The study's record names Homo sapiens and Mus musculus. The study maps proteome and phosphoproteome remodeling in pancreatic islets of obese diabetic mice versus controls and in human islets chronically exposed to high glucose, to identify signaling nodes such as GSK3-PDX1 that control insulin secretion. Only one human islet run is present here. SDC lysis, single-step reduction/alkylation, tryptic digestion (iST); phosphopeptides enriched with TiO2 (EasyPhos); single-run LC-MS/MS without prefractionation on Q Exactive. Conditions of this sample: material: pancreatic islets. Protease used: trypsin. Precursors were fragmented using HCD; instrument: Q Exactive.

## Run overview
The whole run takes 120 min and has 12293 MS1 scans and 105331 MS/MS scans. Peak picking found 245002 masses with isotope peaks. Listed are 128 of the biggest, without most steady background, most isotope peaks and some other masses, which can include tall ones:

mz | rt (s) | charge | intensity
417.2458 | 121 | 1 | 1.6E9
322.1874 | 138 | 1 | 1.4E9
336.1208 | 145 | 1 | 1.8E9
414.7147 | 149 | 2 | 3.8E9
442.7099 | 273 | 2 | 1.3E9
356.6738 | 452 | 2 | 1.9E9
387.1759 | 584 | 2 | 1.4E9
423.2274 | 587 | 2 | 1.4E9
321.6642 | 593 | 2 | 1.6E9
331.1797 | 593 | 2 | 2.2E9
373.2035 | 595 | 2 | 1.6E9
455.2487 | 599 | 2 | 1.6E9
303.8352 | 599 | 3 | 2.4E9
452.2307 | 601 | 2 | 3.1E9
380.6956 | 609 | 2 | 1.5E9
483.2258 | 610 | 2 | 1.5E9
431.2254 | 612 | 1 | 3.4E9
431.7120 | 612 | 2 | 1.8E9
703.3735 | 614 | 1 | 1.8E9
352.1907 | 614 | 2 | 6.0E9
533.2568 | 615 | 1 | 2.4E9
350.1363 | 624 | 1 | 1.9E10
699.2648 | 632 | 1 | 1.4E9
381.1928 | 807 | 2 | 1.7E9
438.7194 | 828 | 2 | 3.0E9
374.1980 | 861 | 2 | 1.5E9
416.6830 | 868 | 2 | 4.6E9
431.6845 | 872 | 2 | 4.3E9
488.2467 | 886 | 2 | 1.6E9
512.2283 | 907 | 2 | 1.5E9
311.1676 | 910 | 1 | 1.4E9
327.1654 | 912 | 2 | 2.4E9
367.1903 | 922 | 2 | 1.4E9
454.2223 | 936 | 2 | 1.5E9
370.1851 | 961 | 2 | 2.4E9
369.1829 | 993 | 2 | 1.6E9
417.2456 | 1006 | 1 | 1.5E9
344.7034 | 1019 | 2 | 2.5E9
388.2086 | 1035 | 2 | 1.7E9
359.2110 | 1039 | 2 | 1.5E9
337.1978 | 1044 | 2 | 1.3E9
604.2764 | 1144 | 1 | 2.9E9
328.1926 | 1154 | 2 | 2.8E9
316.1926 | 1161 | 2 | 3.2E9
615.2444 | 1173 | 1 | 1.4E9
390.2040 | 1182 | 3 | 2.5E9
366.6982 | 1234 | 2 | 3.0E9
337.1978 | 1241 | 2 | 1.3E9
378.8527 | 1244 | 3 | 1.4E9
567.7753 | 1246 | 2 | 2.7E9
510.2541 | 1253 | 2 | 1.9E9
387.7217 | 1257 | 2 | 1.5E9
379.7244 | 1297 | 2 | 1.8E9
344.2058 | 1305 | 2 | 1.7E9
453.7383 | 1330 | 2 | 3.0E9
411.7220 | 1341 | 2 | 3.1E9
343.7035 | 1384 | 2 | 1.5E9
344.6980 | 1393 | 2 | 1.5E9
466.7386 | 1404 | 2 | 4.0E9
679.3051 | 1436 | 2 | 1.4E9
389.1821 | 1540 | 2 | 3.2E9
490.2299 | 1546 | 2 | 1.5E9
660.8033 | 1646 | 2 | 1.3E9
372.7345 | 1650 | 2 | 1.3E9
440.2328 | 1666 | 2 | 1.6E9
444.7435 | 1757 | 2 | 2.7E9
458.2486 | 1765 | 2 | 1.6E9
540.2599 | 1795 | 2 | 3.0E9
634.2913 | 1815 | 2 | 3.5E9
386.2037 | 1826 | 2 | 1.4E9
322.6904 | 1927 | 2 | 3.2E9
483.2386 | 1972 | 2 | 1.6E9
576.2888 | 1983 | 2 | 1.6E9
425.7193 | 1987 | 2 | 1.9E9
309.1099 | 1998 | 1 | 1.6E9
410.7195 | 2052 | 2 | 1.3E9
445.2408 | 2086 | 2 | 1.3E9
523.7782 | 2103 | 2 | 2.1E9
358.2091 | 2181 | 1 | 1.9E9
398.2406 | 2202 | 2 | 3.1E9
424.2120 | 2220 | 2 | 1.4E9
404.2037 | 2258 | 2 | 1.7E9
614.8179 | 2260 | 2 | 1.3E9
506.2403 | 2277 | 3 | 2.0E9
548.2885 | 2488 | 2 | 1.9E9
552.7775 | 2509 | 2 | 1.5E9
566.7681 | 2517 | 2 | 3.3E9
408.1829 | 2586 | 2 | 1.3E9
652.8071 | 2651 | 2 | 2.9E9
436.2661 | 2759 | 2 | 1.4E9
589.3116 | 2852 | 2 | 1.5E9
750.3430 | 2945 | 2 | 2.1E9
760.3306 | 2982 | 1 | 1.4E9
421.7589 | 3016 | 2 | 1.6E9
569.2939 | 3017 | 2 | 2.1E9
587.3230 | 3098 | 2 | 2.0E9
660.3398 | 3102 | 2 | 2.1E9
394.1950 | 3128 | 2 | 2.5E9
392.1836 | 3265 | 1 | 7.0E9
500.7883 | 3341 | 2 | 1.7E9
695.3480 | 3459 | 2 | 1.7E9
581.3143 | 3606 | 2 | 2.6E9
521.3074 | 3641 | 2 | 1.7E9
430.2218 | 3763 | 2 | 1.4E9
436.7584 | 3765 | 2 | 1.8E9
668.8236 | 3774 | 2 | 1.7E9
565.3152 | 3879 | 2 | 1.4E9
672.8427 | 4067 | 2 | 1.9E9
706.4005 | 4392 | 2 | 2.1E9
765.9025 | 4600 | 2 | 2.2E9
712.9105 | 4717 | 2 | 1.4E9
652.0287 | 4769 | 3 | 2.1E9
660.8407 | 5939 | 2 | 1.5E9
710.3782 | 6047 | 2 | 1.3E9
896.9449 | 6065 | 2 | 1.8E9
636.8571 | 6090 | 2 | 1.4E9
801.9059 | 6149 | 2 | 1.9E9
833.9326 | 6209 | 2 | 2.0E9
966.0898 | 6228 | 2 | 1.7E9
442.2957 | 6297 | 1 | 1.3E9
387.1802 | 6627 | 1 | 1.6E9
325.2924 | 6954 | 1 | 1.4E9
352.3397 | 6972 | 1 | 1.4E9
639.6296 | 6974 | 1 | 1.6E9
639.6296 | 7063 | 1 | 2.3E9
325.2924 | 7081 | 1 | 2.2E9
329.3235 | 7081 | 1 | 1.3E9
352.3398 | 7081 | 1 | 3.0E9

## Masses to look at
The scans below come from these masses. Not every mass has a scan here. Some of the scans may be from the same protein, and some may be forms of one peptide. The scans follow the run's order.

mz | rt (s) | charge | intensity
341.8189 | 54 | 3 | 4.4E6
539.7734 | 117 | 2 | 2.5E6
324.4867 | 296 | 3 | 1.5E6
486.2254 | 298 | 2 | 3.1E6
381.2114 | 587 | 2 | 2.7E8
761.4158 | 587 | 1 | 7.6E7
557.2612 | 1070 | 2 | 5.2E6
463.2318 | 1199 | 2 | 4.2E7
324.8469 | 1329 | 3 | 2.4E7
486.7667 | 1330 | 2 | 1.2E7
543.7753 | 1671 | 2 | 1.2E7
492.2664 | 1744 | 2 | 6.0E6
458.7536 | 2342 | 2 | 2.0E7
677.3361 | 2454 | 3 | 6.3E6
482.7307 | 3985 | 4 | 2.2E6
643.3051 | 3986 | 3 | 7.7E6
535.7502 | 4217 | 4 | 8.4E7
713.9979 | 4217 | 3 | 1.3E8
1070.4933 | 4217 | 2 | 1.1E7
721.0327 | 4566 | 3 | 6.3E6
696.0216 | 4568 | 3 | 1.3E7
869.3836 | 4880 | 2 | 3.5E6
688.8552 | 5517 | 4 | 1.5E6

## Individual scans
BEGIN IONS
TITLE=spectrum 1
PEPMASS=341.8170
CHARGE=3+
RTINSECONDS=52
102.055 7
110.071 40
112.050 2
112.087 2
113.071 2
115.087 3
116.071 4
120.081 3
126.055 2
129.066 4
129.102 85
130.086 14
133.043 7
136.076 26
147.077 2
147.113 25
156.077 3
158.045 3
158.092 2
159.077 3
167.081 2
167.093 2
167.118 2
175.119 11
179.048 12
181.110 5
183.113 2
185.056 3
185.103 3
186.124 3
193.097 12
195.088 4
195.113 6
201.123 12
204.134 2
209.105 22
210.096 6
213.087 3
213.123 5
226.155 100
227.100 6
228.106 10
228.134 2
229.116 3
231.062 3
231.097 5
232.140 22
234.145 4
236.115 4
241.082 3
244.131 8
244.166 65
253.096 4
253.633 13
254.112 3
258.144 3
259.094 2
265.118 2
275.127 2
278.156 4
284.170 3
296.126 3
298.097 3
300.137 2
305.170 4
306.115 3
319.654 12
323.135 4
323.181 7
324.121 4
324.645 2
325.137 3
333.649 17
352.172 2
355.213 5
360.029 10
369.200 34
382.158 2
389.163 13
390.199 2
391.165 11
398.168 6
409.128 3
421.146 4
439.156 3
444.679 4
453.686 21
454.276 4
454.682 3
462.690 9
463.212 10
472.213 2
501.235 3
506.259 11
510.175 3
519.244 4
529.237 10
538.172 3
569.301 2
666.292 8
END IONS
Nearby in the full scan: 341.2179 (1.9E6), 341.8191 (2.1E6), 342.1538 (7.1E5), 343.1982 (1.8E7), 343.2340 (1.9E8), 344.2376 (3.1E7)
Plausible peptides:
1) VEEC(+57.02)HHGR - 0.90
Protein: Protein ITPRID2 (ITPRID2, P28290)
Peak identities:
- 102.055: immonium E
- 110.071: immonium H
- 112.087: immonium R-17
- 133.043: immonium C(cam)
- 158.092: y1-17
- 175.119: y1
- 185.103: y3(2+)
- 201.123: a2
- 229.116: b2
- 232.140: y2
- 253.633: y4(2+)
- 325.137: y5-17(2+)
- 333.649: y5(2+)
- 352.172: y3-17
- 369.200: y3
- 389.163: y6-18(2+)
- 398.168: y6(2+)
- 453.686: y7-18(2+)
- 462.690: y7(2+)
- 506.259: y4
- 666.292: y5

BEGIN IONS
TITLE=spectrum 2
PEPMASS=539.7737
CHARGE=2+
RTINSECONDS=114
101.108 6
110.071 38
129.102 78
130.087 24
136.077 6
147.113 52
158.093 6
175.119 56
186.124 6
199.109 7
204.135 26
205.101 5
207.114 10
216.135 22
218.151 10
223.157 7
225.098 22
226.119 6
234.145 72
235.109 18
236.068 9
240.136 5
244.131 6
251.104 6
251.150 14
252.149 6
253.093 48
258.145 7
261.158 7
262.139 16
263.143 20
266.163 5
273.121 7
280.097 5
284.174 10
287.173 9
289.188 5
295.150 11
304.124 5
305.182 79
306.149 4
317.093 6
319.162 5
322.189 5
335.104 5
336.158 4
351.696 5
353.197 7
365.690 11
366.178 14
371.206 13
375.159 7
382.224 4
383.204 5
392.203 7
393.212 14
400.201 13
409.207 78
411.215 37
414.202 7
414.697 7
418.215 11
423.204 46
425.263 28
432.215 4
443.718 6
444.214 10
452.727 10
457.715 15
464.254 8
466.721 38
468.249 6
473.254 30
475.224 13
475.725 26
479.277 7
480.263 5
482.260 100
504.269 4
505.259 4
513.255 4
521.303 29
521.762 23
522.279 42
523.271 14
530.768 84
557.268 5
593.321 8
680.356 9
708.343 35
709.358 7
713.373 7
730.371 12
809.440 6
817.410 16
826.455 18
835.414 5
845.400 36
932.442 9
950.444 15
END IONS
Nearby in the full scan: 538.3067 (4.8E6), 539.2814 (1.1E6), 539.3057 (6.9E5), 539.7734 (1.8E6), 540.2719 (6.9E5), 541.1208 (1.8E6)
Plausible peptides:
1) DHLRGEHSK - 0.99
Protein: Alpha-taxilin (TXLNA, P40222)
Peak identities:
- 101.108: immonium K
- 110.071: immonium H
- 129.102: y1-18
- 130.087: y1-17
- 147.113: y1
- 216.135: y2-18
- 223.157: int. HL-28
- 225.098: a2
- 234.145: y2
- 251.150: int. HL
- 253.093: b2
- 353.197: y3-18
- 366.178: b3
- 371.206: y3
- 414.202: b7-18(2+)
- 423.204: b7(2+)
- 457.715: b8-18(2+)
- 466.721: b8(2+)
- 473.254: y8-18(2+)
- 482.260: y8(2+)
- 504.269: b4-18
- 522.279: b4
- 530.768: prec-18(2+)
- 557.268: y5
- 708.343: b6
- 713.373: y6
- 817.410: a7
- 826.455: y7
- 845.400: b7
- 932.442: b8

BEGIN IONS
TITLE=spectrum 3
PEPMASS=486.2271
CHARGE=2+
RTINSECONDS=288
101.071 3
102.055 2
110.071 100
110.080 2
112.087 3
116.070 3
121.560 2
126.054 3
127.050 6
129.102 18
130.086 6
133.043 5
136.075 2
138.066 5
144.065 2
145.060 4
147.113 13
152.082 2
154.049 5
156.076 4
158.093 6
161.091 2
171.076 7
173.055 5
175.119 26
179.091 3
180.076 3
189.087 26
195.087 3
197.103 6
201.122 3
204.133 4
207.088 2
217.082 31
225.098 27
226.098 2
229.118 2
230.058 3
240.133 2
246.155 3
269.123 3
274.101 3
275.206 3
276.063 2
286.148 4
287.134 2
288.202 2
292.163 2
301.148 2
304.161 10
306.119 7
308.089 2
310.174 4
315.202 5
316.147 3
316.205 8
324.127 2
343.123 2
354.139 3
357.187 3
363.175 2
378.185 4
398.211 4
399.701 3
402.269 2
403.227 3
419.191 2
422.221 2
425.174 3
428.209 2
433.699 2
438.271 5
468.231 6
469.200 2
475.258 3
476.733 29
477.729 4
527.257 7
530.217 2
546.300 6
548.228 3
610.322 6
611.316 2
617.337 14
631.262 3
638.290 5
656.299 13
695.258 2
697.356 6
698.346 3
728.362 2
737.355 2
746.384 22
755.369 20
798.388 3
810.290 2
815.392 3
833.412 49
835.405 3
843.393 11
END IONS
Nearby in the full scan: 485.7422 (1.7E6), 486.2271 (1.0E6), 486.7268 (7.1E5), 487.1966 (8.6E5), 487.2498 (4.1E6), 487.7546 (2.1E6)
Plausible peptides:
1) SEVEEGHGK - 0.99
Protein: Protein ITPRID2 (ITPRID2, P28290)
Peak identities:
- 102.055: immonium E
- 110.071: immonium H
- 129.102: y1-18
- 130.086: y1-17
- 147.113: y1
- 189.087: a2
- 204.133: y2
- 217.082: b2
- 316.147: b3
- 378.185: y7(2+)
- 398.211: y4
- 433.699: y8-18(2+)
- 527.257: y5
- 631.262: b6
- 638.290: y6-18
- 656.299: y6
- 737.355: y7-18
- 755.369: y7
Apparently also in the isolation window: HSEAATAQR, 2+, precursor 485.74. Ions: y1 175.119, b2 225.098, b3 354.139, b4 425.174, y4 475.258, y5 546.300, y6 617.337, y8 833.412

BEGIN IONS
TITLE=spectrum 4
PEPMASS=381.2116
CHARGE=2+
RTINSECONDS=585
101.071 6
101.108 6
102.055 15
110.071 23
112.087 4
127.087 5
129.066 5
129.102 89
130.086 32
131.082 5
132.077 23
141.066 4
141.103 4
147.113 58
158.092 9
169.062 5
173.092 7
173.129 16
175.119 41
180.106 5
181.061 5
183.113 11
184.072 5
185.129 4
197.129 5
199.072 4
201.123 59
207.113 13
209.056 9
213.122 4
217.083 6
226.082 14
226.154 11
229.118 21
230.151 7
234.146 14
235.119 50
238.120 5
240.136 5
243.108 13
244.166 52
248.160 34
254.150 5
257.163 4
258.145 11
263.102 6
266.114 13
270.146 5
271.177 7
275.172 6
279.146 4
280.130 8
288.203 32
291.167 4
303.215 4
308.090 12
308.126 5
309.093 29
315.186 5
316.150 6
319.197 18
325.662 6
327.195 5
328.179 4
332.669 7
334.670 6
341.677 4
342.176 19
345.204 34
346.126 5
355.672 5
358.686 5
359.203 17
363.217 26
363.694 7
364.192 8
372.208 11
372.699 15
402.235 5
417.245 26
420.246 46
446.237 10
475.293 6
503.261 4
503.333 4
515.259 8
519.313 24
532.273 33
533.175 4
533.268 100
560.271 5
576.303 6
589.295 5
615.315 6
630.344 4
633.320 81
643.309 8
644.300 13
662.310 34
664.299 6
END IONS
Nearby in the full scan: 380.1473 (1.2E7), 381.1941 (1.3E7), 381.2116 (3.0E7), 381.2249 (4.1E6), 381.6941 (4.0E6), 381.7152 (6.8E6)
Plausible peptides:
1) NQVTATK - 0.98
Protein: Dihydrolipoyl dehydrogenase, mitochondrial (DLD, P09622)
Peak identities:
- 101.071: immonium Q
- 101.108: immonium K
- 129.102: y1-18
- 130.086: y1-17
- 147.113: y1
- 226.082: b2-17
- 230.151: y2-18
- 243.108: b2
- 248.160: y2
- 315.186: y6-18(2+)
- 319.197: y3
- 342.176: b3
- 372.208: prec-18(2+)
- 372.699: prec-17(2+)
- 402.235: y4-18
- 420.246: y4
- 519.313: y5
- 615.315: b6
- 630.344: y6-17

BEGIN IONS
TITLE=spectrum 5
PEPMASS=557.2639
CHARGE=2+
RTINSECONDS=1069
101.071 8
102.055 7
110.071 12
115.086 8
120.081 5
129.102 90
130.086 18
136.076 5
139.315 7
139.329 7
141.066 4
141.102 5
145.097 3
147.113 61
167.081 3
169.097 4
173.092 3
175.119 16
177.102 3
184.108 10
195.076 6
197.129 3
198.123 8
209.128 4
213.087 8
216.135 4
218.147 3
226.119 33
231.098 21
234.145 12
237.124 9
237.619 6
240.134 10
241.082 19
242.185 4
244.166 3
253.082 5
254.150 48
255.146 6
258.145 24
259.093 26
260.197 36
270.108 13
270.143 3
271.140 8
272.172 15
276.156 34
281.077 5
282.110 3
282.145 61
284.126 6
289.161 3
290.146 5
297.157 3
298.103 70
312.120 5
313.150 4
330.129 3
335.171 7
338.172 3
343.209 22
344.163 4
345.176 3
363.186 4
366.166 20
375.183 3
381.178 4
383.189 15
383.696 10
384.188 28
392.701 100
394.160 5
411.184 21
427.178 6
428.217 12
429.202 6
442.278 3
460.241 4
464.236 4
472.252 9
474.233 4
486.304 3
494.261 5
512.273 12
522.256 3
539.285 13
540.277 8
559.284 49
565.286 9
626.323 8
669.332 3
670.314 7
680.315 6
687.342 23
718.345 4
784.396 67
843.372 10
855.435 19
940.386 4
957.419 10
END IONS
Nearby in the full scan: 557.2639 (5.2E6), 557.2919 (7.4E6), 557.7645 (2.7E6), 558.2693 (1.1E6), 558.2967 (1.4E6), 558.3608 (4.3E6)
Plausible peptides:
1) EEAPQSEAPR - 0.99
Protein: Protein ITPRID2 (ITPRID2, P28290)
Peak identities:
- 101.071: immonium Q
- 102.055: a1
- 175.119: y1
- 231.098: a2
- 241.082: b2-18
- 255.146: y2-17
- 259.093: b2
- 271.140: y5-18(2+)
- 272.172: y2
- 297.157: int. APQ
- 312.120: b3-18
- 313.150: int. PQS
- 330.129: b3
- 335.171: y6-18(2+)
- 343.209: y3
- 383.696: y7-18(2+)
- 384.188: y7-17(2+)
- 392.701: y7(2+)
- 427.178: b4
- 428.217: y8(2+)
- 472.252: y4
- 559.284: y5
- 669.332: y6-18
- 670.314: y6-17
- 687.342: y6
- 784.396: y7
- 855.435: y8

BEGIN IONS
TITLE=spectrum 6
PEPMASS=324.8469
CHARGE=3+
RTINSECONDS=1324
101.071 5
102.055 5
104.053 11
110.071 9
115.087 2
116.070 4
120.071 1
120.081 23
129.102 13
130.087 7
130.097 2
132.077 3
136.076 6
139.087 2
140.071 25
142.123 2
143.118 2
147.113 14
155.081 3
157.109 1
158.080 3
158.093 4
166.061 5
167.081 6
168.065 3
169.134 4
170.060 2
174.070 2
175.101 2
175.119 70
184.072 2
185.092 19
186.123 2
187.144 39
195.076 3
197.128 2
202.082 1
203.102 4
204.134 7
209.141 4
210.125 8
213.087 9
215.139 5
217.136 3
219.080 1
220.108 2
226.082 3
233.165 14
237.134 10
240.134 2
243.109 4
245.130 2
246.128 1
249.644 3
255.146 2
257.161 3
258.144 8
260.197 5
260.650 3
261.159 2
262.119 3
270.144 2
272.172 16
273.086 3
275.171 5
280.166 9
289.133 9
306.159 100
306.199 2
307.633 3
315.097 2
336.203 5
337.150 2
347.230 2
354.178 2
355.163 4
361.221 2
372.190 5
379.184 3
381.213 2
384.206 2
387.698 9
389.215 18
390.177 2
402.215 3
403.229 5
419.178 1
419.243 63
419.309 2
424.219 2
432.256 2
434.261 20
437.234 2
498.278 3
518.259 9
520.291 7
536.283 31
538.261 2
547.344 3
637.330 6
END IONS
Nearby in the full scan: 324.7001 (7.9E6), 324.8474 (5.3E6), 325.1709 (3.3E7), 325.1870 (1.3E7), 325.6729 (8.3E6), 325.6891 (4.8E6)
Plausible peptides:
1) VVHVNGYGK - 0.90
Protein: Dihydrolipoyl dehydrogenase, mitochondrial (DLD, P09622)
Peak identities:
- 110.071: immonium H
- 129.102: y1-18
- 130.087: y1-17
- 136.076: immonium Y
- 147.113: y1
- 186.123: y2-18
- 204.134: y2
- 336.203: b3
- 379.184: y7-17(2+)
- 387.698: y7(2+)
- 424.219: y4
- 437.234: y8(2+)
- 538.261: y5
- 637.330: y6

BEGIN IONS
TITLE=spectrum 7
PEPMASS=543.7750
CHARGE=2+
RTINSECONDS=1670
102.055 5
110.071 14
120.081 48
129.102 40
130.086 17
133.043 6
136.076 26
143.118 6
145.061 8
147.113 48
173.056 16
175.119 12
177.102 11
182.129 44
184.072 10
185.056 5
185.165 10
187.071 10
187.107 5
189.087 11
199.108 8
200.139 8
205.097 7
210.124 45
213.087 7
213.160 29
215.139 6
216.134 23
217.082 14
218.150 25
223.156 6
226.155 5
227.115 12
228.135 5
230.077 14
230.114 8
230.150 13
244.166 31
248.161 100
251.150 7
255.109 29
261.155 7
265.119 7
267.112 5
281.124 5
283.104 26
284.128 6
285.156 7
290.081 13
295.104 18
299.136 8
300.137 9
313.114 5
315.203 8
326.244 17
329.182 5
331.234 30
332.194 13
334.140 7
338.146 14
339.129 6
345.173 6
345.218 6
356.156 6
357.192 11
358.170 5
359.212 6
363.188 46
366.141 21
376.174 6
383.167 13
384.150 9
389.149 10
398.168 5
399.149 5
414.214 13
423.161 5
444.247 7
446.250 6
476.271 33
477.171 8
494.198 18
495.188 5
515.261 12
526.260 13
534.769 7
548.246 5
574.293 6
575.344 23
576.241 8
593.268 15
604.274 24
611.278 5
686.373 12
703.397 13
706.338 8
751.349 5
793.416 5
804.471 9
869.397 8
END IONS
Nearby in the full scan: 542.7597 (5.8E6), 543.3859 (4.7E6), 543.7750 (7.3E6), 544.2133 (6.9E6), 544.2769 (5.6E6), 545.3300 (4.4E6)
Plausible peptides:
1) AD(-18.01)GGTQVIDTK - 0.55
2) ADGGT(-18.01)QVIDTK - 0.30
3) anything else - 0.15
Protein: Dihydrolipoyl dehydrogenase, mitochondrial (DLD, P09622)
Peak identities under the best match:
- 129.102: y1-18
- 130.086: y1-17
- 147.113: y1
- 230.150: y2-18
- 248.161: y2
- 255.109: a4
- 283.104: b4
- 313.114: int. D(-18.01)GGT
- 329.182: int. TQV
- 345.173: y3-18
- 356.156: a5
- 363.188: y3
- 366.141: b5-18
- 384.150: b5
- 476.271: y4
- 494.198: b6-18
- 495.188: b6-17
- 534.769: prec-18(2+)
- 575.344: y5
- 593.268: b7-18
- 611.278: b7
- 686.373: y6-17
- 703.397: y6

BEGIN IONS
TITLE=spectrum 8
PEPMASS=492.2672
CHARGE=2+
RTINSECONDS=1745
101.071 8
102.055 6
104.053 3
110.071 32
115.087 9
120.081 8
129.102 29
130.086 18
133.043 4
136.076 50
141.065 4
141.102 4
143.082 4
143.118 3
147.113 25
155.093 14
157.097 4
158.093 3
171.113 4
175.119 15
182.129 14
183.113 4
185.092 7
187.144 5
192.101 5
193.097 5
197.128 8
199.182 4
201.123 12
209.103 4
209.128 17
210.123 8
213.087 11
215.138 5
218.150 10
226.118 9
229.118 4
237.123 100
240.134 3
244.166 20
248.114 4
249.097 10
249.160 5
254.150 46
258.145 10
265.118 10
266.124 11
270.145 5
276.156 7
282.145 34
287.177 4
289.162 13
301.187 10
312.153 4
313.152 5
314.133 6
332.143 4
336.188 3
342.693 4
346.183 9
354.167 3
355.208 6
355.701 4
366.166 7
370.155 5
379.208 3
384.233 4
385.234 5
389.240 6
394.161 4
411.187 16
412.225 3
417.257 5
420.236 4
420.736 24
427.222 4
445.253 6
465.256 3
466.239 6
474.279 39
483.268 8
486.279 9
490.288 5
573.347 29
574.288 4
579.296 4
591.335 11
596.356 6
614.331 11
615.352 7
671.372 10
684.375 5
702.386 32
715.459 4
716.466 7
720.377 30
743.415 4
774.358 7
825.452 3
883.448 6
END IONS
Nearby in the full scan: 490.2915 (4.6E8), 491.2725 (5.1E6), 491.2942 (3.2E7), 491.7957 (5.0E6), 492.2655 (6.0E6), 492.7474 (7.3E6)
Plausible peptides: no peptide assigned
Several fragments fit a peptide of similar m/z: TYETTLEK, 2+, precursor 492.75. Ions: y1 147.113, b2 265.118, y2 276.156, y3 389.240, b3 394.161, y4 490.288, y5 591.335, y6 720.377

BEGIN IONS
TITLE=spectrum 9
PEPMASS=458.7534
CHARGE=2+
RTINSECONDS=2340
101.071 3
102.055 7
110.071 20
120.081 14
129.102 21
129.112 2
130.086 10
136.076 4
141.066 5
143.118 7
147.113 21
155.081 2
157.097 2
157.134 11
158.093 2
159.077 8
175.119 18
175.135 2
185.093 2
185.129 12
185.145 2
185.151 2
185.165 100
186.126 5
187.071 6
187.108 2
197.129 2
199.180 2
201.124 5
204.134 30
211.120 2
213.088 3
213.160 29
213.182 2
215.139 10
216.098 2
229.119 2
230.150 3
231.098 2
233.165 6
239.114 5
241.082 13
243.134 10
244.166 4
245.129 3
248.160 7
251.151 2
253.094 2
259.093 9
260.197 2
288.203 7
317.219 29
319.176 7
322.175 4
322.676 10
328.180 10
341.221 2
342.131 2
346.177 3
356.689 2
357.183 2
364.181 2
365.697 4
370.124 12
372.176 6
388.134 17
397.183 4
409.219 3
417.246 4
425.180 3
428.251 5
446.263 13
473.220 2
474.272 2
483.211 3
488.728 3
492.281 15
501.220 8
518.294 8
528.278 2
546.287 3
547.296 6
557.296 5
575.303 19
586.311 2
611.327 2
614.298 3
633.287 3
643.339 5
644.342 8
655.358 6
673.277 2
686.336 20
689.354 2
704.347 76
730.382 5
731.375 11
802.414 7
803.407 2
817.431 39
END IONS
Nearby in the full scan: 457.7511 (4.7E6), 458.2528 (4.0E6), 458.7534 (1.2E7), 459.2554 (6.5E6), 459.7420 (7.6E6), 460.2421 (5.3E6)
Plausible peptides:
1) VLEEELGK - 0.99
Protein: Atypical kinase COQ8B, mitochondrial (Coq8b, Q566J8, Mus musculus)
Peak identities:
- 102.055: immonium E
- 129.102: y1-18
- 130.086: y1-17
- 147.113: y1
- 185.165: a2
- 186.126: y2-18
- 187.108: y2-17
- 204.134: y2
- 213.160: b2
- 215.139: int. LE-28
- 231.098: int. EE-28
- 241.082: int. EE-18
- 243.134: int. LE
- 259.093: int. EE
- 317.219: y3
- 370.124: int. EEE-18
- 372.176: int. LEE
- 388.134: int. EEE
- 409.219: y7(2+)
- 428.251: y4-18
- 446.263: y4
- 501.220: int. LEEE
- 557.296: y5-18
- 575.303: y5
- 686.336: y6-18
- 704.347: y6
- 817.431: y7

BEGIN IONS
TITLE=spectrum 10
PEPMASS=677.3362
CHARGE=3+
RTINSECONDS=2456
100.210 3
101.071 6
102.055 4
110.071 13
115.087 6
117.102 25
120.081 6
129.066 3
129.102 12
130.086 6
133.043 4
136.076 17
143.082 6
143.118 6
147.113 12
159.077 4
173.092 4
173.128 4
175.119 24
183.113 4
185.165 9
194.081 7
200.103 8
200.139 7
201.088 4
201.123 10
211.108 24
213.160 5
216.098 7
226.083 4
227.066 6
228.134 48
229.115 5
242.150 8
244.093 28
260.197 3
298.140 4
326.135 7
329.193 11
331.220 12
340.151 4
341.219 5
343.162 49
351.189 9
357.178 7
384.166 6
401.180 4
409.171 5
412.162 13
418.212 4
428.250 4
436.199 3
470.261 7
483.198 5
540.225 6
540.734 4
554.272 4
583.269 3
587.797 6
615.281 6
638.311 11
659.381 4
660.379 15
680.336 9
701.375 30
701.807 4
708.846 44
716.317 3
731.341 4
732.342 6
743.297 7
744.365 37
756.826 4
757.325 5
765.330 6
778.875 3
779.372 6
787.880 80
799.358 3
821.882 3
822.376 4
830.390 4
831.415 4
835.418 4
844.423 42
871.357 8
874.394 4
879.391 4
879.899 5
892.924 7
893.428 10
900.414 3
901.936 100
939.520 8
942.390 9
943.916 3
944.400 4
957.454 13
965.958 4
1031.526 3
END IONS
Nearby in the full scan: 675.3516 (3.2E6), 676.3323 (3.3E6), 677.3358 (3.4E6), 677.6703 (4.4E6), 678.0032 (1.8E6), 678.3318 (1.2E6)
Plausible peptides:
1) VQDLSAGGQGSLTDSGPERR - 0.99
Protein: Alpha-taxilin (TXLNA, P40222)
Peak identities:
- 101.071: immonium Q
- 102.055: immonium E
- 129.066: int. AG
- 159.077: int. SA
- 173.128: int. LS-28
- 175.119: y1
- 183.113: int. LS-18
- 200.139: a2
- 201.123: int. LS
- 211.108: b2-17
- 216.098: int. SAG
- 228.134: b2
- 244.093: int. QD
- 326.135: b3-17
- 331.220: y2
- 343.162: b3
- 351.189: y6(2+)
- 357.178: int. QDL
- 587.797: y11(2+)
- 680.336: y13(2+)
- 701.375: y6
- 708.846: y14(2+)
- 744.365: y15(2+)
- 778.875: y16-18(2+)
- 779.372: y16-17(2+)
- 787.880: y16(2+)
- 835.418: y17-18(2+)
- 844.423: y17(2+)
- 892.924: y18-18(2+)
- 893.428: y18-17(2+)
- 900.414: y8-17
- 901.936: y18(2+)
- 957.454: y19-17(2+)
- 965.958: y19(2+)

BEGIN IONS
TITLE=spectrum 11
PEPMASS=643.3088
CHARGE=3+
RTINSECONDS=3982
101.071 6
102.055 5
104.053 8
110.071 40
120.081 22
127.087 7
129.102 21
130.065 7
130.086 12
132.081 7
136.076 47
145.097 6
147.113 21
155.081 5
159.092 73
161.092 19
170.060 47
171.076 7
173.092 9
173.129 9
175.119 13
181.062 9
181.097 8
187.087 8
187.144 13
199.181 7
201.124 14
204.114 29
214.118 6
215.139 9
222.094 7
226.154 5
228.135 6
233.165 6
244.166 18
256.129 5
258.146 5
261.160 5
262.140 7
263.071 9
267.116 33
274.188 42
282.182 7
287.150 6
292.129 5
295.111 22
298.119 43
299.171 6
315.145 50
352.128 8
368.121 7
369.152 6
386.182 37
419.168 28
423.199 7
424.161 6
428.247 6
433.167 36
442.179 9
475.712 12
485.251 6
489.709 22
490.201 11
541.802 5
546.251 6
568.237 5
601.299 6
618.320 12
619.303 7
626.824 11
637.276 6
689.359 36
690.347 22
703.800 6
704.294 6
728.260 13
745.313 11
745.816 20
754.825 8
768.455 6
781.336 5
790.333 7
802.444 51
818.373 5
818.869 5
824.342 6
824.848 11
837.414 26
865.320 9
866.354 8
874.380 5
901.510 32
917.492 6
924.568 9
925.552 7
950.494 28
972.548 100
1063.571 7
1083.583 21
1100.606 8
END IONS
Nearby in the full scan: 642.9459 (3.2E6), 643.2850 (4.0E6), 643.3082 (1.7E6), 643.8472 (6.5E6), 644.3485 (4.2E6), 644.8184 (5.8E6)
Plausible peptides:
1) DDHTVC(+57.02)HLLFANQTEK - 0.90
Protein: NADH-cytochrome b5 reductase 3 (CYB5R3, P00387)
Peak identities:
- 101.071: immonium Q
- 102.055: immonium E
- 110.071: immonium H
- 120.081: immonium F
- 129.102: y1-18
- 130.065: y2-17(2+)
- 130.086: y1-17
- 147.113: y1
- 258.146: y2-18
- 368.121: b3
- 424.161: b7-18(2+)
- 433.167: b7(2+)
- 489.709: b8(2+)
- 546.251: b9(2+)
- 568.237: b5
- 601.299: y5-18
- 619.303: y5
- 690.347: y6
- 728.260: b6
- 818.373: b14-17(2+)
- 818.869: b14-17(2+)+i
- 837.414: y7
- 865.320: b7
- 950.494: y8
- 1063.571: y9

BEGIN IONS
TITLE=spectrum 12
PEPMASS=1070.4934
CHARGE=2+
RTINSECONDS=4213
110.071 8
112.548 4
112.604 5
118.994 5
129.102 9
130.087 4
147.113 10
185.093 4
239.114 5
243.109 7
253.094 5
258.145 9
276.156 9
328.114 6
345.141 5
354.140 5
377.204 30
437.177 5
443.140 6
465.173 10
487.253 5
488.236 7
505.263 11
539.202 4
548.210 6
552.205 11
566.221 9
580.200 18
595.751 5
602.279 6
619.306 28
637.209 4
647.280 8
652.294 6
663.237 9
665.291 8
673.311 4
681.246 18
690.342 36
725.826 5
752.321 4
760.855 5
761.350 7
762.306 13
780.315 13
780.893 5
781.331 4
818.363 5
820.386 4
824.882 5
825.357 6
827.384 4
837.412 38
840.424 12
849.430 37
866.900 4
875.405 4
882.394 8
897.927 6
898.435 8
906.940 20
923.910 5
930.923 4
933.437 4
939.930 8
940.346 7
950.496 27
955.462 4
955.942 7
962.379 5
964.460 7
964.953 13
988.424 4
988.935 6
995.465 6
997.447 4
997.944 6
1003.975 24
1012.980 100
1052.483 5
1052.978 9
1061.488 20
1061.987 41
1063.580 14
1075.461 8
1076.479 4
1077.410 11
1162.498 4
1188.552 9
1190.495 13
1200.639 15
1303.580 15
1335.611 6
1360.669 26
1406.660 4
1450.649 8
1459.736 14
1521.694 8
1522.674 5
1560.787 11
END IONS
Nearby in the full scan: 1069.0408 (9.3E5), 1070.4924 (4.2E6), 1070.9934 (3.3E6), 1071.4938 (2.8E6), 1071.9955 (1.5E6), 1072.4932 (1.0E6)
Relative to scan 11, this peptide measures about 212.07 Da heavier. The peaks in common include that scan's y1, y5, y6, y7, y8 and y9. Shifted by that mass, divided by the ion's charge: that scan's b3 to 580.200 (b5 here), b5 to 780.315 (b7 here), b6 to 940.346 (b8 here), b7 to 1077.410 (b9 here), b7(2+) to 539.202 (b9(2+) here).
Plausible peptides:
1) DPDDHTVC(+57.02)HLLFANQTEK - 0.99
Protein: NADH-cytochrome b5 reductase 3 (CYB5R3, P00387)
Peak identities:
- 110.071: immonium H
- 129.102: y1-18
- 130.087: y1-17
- 147.113: y1
- 185.093: a2
- 239.114: int. HT
- 243.109: int. NQ
- 253.094: int. DH
- 258.145: y2-18
- 276.156: y2
- 328.114: b3
- 354.140: int. DHT
- 377.204: y3
- 443.140: b4
- 465.173: int. PDDH
- 487.253: y4-18
- 488.236: y4-17
- 505.263: y4
- 539.202: b9(2+)
- 552.205: a5
- 566.221: int. PDDHT
- 580.200: b5
- 595.751: b10(2+)
- 602.279: y5-17
- 619.306: y5
- 652.294: b11(2+)
- 663.237: b6-18
- 665.291: int. PDDHTV
- 673.311: y6-17
- 681.246: b6
- 690.342: y6
- 725.826: b12(2+)
- 752.321: a7
- 761.350: b13(2+)
- 762.306: b7-18
- 780.315: b7
- 780.893: y13(2+)
- 818.363: b14(2+)
- 820.386: y7-17
- 837.412: y7
- 840.424: y14-18(2+)
- 849.430: y14(2+)
- 882.394: b15(2+)
- 897.927: y15-18(2+)
- 898.435: y15-17(2+)
- 906.940: y15(2+)
- 923.910: b16-18(2+)
- 940.346: b8
- 950.496: y8
- 955.942: y16-17(2+)
- 964.460: y16(2+)
- 988.424: b17-18(2+)
- 988.935: b17-17(2+)
- 997.447: b17(2+)
- 997.944: b17(2+)+i
- 1003.975: y17-18(2+)
- 1012.980: y17(2+)
- 1061.488: prec-18(2+)
- 1061.987: prec-17(2+)
- 1063.580: y9
- 1077.410: b9
- 1162.498: a10
- 1190.495: b10
- 1200.639: y10
- 1303.580: b11
- 1360.669: y11
- 1450.649: b12
- 1459.736: y12
- 1521.694: b13
- 1560.787: y13

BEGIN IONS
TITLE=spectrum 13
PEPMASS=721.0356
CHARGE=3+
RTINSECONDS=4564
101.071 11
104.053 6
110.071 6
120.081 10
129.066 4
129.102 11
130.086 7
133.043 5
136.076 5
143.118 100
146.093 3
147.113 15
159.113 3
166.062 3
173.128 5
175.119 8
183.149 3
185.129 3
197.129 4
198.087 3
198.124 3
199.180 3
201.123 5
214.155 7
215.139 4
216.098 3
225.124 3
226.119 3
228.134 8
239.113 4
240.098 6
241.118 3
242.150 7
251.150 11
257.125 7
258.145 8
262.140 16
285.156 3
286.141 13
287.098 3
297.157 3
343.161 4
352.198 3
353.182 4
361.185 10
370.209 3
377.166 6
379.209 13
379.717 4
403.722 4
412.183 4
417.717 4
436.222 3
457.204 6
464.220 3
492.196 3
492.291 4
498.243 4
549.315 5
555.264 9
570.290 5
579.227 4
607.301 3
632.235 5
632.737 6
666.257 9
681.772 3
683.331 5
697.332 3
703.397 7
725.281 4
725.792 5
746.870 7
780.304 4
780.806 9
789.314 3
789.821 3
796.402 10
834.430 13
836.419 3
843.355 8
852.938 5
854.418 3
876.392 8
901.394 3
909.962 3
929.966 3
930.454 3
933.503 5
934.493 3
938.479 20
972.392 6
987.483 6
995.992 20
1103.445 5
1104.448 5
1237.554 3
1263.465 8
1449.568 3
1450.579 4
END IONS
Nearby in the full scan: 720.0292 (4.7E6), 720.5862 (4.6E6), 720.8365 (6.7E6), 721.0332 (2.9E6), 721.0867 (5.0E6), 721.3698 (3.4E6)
Plausible peptides:
1) (+57.02)-IDGNLVVRPYTPISSDDDK - 0.85
2) anything else - 0.15
Protein: NADH-cytochrome b5 reductase 3 (CYB5R3, P00387)
Peak identities:
- 129.102: y1-18
- 130.086: y1-17
- 136.076: immonium Y
- 143.118: a1
- 147.113: y1
- 173.128: int. IS-28
- 201.123: int. IS
- 228.134: int. NL
- 258.145: a2
- 262.140: y2
- 285.156: int. GNL
- 286.141: b2
- 287.098: int. DGN
- 343.161: b3
- 377.166: y3
- 457.204: b4
- 492.196: y4
- 570.290: b5
- 579.227: y5
- 666.257: y6
- 697.332: y12(2+)
- 746.870: y13(2+)
- 796.402: y14(2+)
- 852.938: y15(2+)
- 876.392: y8
- 909.962: y16(2+)
- 929.966: y17-17(2+)
- 938.479: y17(2+)
- 987.483: y18-17(2+)
- 995.992: y18(2+)
- 1237.554: y11

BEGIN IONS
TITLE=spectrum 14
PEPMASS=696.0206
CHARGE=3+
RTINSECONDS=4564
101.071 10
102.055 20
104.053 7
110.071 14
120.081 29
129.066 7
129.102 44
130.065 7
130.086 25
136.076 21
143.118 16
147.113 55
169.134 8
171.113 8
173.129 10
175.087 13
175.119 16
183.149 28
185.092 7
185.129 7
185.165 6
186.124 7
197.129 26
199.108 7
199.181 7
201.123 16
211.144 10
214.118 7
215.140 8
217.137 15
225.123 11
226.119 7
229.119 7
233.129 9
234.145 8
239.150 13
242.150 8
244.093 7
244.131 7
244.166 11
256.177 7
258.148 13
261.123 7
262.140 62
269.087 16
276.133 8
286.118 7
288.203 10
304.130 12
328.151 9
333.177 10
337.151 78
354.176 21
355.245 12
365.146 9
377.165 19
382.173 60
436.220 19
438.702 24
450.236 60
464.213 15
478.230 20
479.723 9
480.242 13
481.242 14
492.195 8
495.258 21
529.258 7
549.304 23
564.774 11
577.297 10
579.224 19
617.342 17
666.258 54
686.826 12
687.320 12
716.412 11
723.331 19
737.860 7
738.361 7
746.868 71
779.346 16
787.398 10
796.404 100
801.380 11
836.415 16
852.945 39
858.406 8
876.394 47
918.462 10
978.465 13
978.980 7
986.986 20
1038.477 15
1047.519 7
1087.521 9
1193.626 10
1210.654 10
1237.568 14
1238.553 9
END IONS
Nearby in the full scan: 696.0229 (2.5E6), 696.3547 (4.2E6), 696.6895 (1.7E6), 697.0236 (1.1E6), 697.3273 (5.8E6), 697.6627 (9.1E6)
Against scan 13, this peptide measures about 75.05 Da lighter. Recurring here: that scan's y4, y5, y6, y8, y11, y13(2+), y14(2+) and y15(2+). Shifted by that mass: that scan's b5 to 495.258.
Plausible peptides:
1) ID(-18.01)GNLVVRPYTPISSDDDK - 0.65
2) anything else - 0.35
Protein: NADH-cytochrome b5 reductase 3 (CYB5R3, P00387), if the peptide is right
Peak identities:
- 129.102: y1-18
- 130.086: y1-17
- 136.076: immonium Y
- 147.113: y1
- 171.113: int. TP-28
- 173.129: int. IS-28
- 183.149: int. PI-28
- 199.108: int. TP
- 201.123: int. IS
- 211.144: int. PI
- 233.129: int. PY-28
- 244.131: y2-18
- 256.177: int. VR
- 261.123: int. PY
- 262.140: y2
- 269.087: int. D(-18.01)GN
- 354.176: a4
- 355.245: int. VVR
- 365.146: b4-17
- 377.165: y3
- 382.173: b4
- 438.702: y8(2+)
- 478.230: b5-17
- 492.195: y4
- 495.258: b5
- 577.297: b6-17
- 579.224: y5
- 666.258: y6
- 737.860: y13-18(2+)
- 738.361: y13-17(2+)
- 746.868: y13(2+)
- 779.346: y7
- 787.398: y14-18(2+)
- 796.404: y14(2+)
- 852.945: y15(2+)
- 876.394: y8
- 978.465: y18-17(2+)
- 986.986: y18(2+)
- 1193.626: b11-17
- 1210.654: b11
- 1237.568: y11

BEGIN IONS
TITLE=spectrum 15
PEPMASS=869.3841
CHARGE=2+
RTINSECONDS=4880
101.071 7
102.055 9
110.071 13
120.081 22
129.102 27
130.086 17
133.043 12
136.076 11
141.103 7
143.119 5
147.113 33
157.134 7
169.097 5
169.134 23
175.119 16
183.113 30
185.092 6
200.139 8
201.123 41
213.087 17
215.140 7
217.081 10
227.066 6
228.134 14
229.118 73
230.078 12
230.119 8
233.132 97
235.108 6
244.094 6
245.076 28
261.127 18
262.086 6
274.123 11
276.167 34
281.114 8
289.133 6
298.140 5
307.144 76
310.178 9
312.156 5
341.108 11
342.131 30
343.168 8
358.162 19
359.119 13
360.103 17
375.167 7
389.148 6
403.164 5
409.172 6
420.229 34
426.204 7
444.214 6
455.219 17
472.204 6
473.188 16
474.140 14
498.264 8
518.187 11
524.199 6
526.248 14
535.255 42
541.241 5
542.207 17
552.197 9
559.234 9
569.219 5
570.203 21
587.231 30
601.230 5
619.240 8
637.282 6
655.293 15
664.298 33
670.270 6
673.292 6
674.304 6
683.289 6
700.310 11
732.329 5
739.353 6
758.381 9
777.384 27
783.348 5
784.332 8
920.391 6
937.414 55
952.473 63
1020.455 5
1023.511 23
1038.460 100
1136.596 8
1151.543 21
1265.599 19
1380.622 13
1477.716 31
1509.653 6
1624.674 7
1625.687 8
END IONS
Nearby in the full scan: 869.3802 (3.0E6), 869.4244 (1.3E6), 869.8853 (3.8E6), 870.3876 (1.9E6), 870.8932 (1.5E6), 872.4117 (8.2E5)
Plausible peptides:
1) IDEDNLTC(+57.02)LEDLC(+57.02)K - 0.99
Protein: Isoform B of Caspase-10 (CASP10, Q92851-2) (or a close relative)
Peak identities:
- 102.055: immonium E
- 129.102: y1-18
- 130.086: y1-17
- 133.043: immonium C(cam)
- 147.113: y1
- 200.139: int. NL-28
- 201.123: a2
- 215.140: int. LT
- 217.081: int. DE-28
- 227.066: int. DE-18
- 228.134: int. NL
- 229.118: b2
- 230.078: int. DN
- 245.076: int. DE
- 262.086: int. TC(+57.02)
- 274.123: int. C(+57.02)L
- 289.133: y2-18
- 307.144: y2
- 341.108: int. EDN-18
- 358.162: b3
- 359.119: int. EDN
- 360.103: int. DED
- 375.167: int. LTC(+57.02)
- 389.148: int. DLC(+57.02)
- 403.164: int. C(+57.02)LE
- 420.229: y3
- 472.204: int. EDNL
- 473.188: b4
- 535.255: y4
- 559.234: a5
- 569.219: b5-18
- 570.203: b5-17
- 587.231: b5
- 664.298: y5
- 683.289: b6-17
- 700.310: b6
- 777.384: y6
- 783.348: b7-18
- 784.332: b7-17
- 920.391: y7-17
- 937.414: y7
- 1020.455: y8-18
- 1038.460: y8
- 1151.543: y9
- 1265.599: y10
- 1380.622: y11
- 1509.653: y12
- 1624.674: y13
- 1625.687: y13+i

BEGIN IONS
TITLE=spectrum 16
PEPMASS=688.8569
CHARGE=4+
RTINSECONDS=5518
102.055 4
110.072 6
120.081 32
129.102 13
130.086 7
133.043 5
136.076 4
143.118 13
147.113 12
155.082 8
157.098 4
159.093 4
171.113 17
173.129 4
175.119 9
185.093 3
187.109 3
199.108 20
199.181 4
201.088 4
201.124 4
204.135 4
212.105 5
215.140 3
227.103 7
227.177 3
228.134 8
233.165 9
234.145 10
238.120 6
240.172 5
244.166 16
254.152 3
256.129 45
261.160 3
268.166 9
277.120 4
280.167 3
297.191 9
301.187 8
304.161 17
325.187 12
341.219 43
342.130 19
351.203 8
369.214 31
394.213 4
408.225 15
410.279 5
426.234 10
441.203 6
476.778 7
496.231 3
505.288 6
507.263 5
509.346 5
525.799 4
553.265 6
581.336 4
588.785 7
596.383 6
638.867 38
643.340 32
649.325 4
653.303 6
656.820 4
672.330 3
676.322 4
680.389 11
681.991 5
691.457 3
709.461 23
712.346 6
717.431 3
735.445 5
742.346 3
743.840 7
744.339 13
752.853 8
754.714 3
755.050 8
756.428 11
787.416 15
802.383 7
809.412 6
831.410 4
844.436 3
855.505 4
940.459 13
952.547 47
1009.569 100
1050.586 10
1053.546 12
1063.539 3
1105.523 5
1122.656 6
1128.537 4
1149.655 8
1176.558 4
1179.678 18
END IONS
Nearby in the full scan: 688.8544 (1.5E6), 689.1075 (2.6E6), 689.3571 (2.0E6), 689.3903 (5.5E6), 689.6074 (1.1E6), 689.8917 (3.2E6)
Plausible peptides:
1) KPALVSIPEDVVQAEAGGM(+15.99)HTVC(+57.02)LSK - 0.99
Protein: Regulator of chromosome condensation (RCC1, P18754)
Peak identities:
- 102.055: immonium E
- 110.072: immonium H
- 129.102: y1-18
- 130.086: y1-17
- 133.043: immonium C(cam)
- 147.113: y1
- 234.145: y2
- 280.167: b3-17
- 297.191: b3
- 410.279: b4
- 507.263: y4
- 509.346: b5
- 525.799: b10(2+)
- 553.265: y10(2+)
- 588.785: y11(2+)
- 596.383: b6
- 653.303: y12(2+)
- 680.389: b13-17(2+)
- 681.991: y19(3+)
- 691.457: b7-18
- 709.461: b7
- 743.840: y14-18(2+)
- 744.339: y14-17(2+)
- 752.853: y14(2+)
- 802.383: y15(2+)
- 844.436: y7
- 1050.586: b10
- 1105.523: y10
- 1149.655: b11
- 1176.558: y11
Apparently also in the isolation window: TPGIGPVLPLEER, 2+, precursor 689.39. Ions: y1 175.119, b2 199.108, b3 256.129, y2 304.161, b4 369.214, b5 426.234, y5 643.340, b8 735.445, y6 756.428, y8 952.547, y9 1009.569, y10 1122.656, y11 1179.678

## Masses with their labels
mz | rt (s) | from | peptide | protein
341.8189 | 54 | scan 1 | VEEC(+57.02)HHGR | ITPRID2
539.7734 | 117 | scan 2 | DHLRGEHSK | TXLNA
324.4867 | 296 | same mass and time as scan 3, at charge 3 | SEVEEGHGK | ITPRID2
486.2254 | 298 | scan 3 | SEVEEGHGK | ITPRID2
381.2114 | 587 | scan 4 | NQVTATK | DLD
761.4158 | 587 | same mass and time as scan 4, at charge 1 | NQVTATK | DLD
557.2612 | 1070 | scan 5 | EEAPQSEAPR | ITPRID2
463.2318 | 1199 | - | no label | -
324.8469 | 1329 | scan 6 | VVHVNGYGK | DLD
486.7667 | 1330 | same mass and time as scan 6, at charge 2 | VVHVNGYGK | DLD
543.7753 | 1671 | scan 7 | AD(-18.01)GGTQVIDTK (site uncertain) | DLD
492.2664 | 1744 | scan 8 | no label | -
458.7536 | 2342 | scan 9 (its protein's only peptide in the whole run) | VLEEELGK | Coq8b (rests on one peptide)
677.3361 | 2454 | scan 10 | VQDLSAGGQGSLTDSGPERR | TXLNA
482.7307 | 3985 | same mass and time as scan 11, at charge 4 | DDHTVC(+57.02)HLLFANQTEK | CYB5R3
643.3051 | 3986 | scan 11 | DDHTVC(+57.02)HLLFANQTEK | CYB5R3
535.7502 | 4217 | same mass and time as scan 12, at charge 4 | DPDDHTVC(+57.02)HLLFANQTEK | CYB5R3
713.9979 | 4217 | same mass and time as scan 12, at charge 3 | DPDDHTVC(+57.02)HLLFANQTEK | CYB5R3
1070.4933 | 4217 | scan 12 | DPDDHTVC(+57.02)HLLFANQTEK | CYB5R3
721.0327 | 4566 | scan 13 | (+57.02)-IDGNLVVRPYTPISSDDDK | CYB5R3
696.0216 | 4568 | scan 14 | ID(-18.01)GNLVVRPYTPISSDDDK (uncertain) | CYB5R3, if the peptide is right
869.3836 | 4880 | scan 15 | IDEDNLTC(+57.02)LEDLC(+57.02)K | CASP10 (or a close relative)
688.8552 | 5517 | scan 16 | KPALVSIPEDVVQAEAGGM(+15.99)HTVC(+57.02)LSK | RCC1

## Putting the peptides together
- Scans 1, 3 and 5: 3 peptides of Protein ITPRID2 (ITPRID2, P28290). These scans cover residues 810-827 and 1192-1200 of its 1259 residues.
- Scans 2 and 10: 2 peptides of Alpha-taxilin (TXLNA, P40222). These scans cover residues 225-233 and 485-504 of its 546 residues.
- Scans 4, 6 and 7: 3 peptides of Dihydrolipoyl dehydrogenase, mitochondrial (DLD, P09622). These scans cover residues 147-155 and 160-177 of its 509 residues.
- Scans 11, 12 and 13: 3 peptides of NADH-cytochrome b5 reductase 3 (CYB5R3, P00387). These scans cover residues 85-103 and 197-214 of its 301 residues. Scan 14 may belong here too.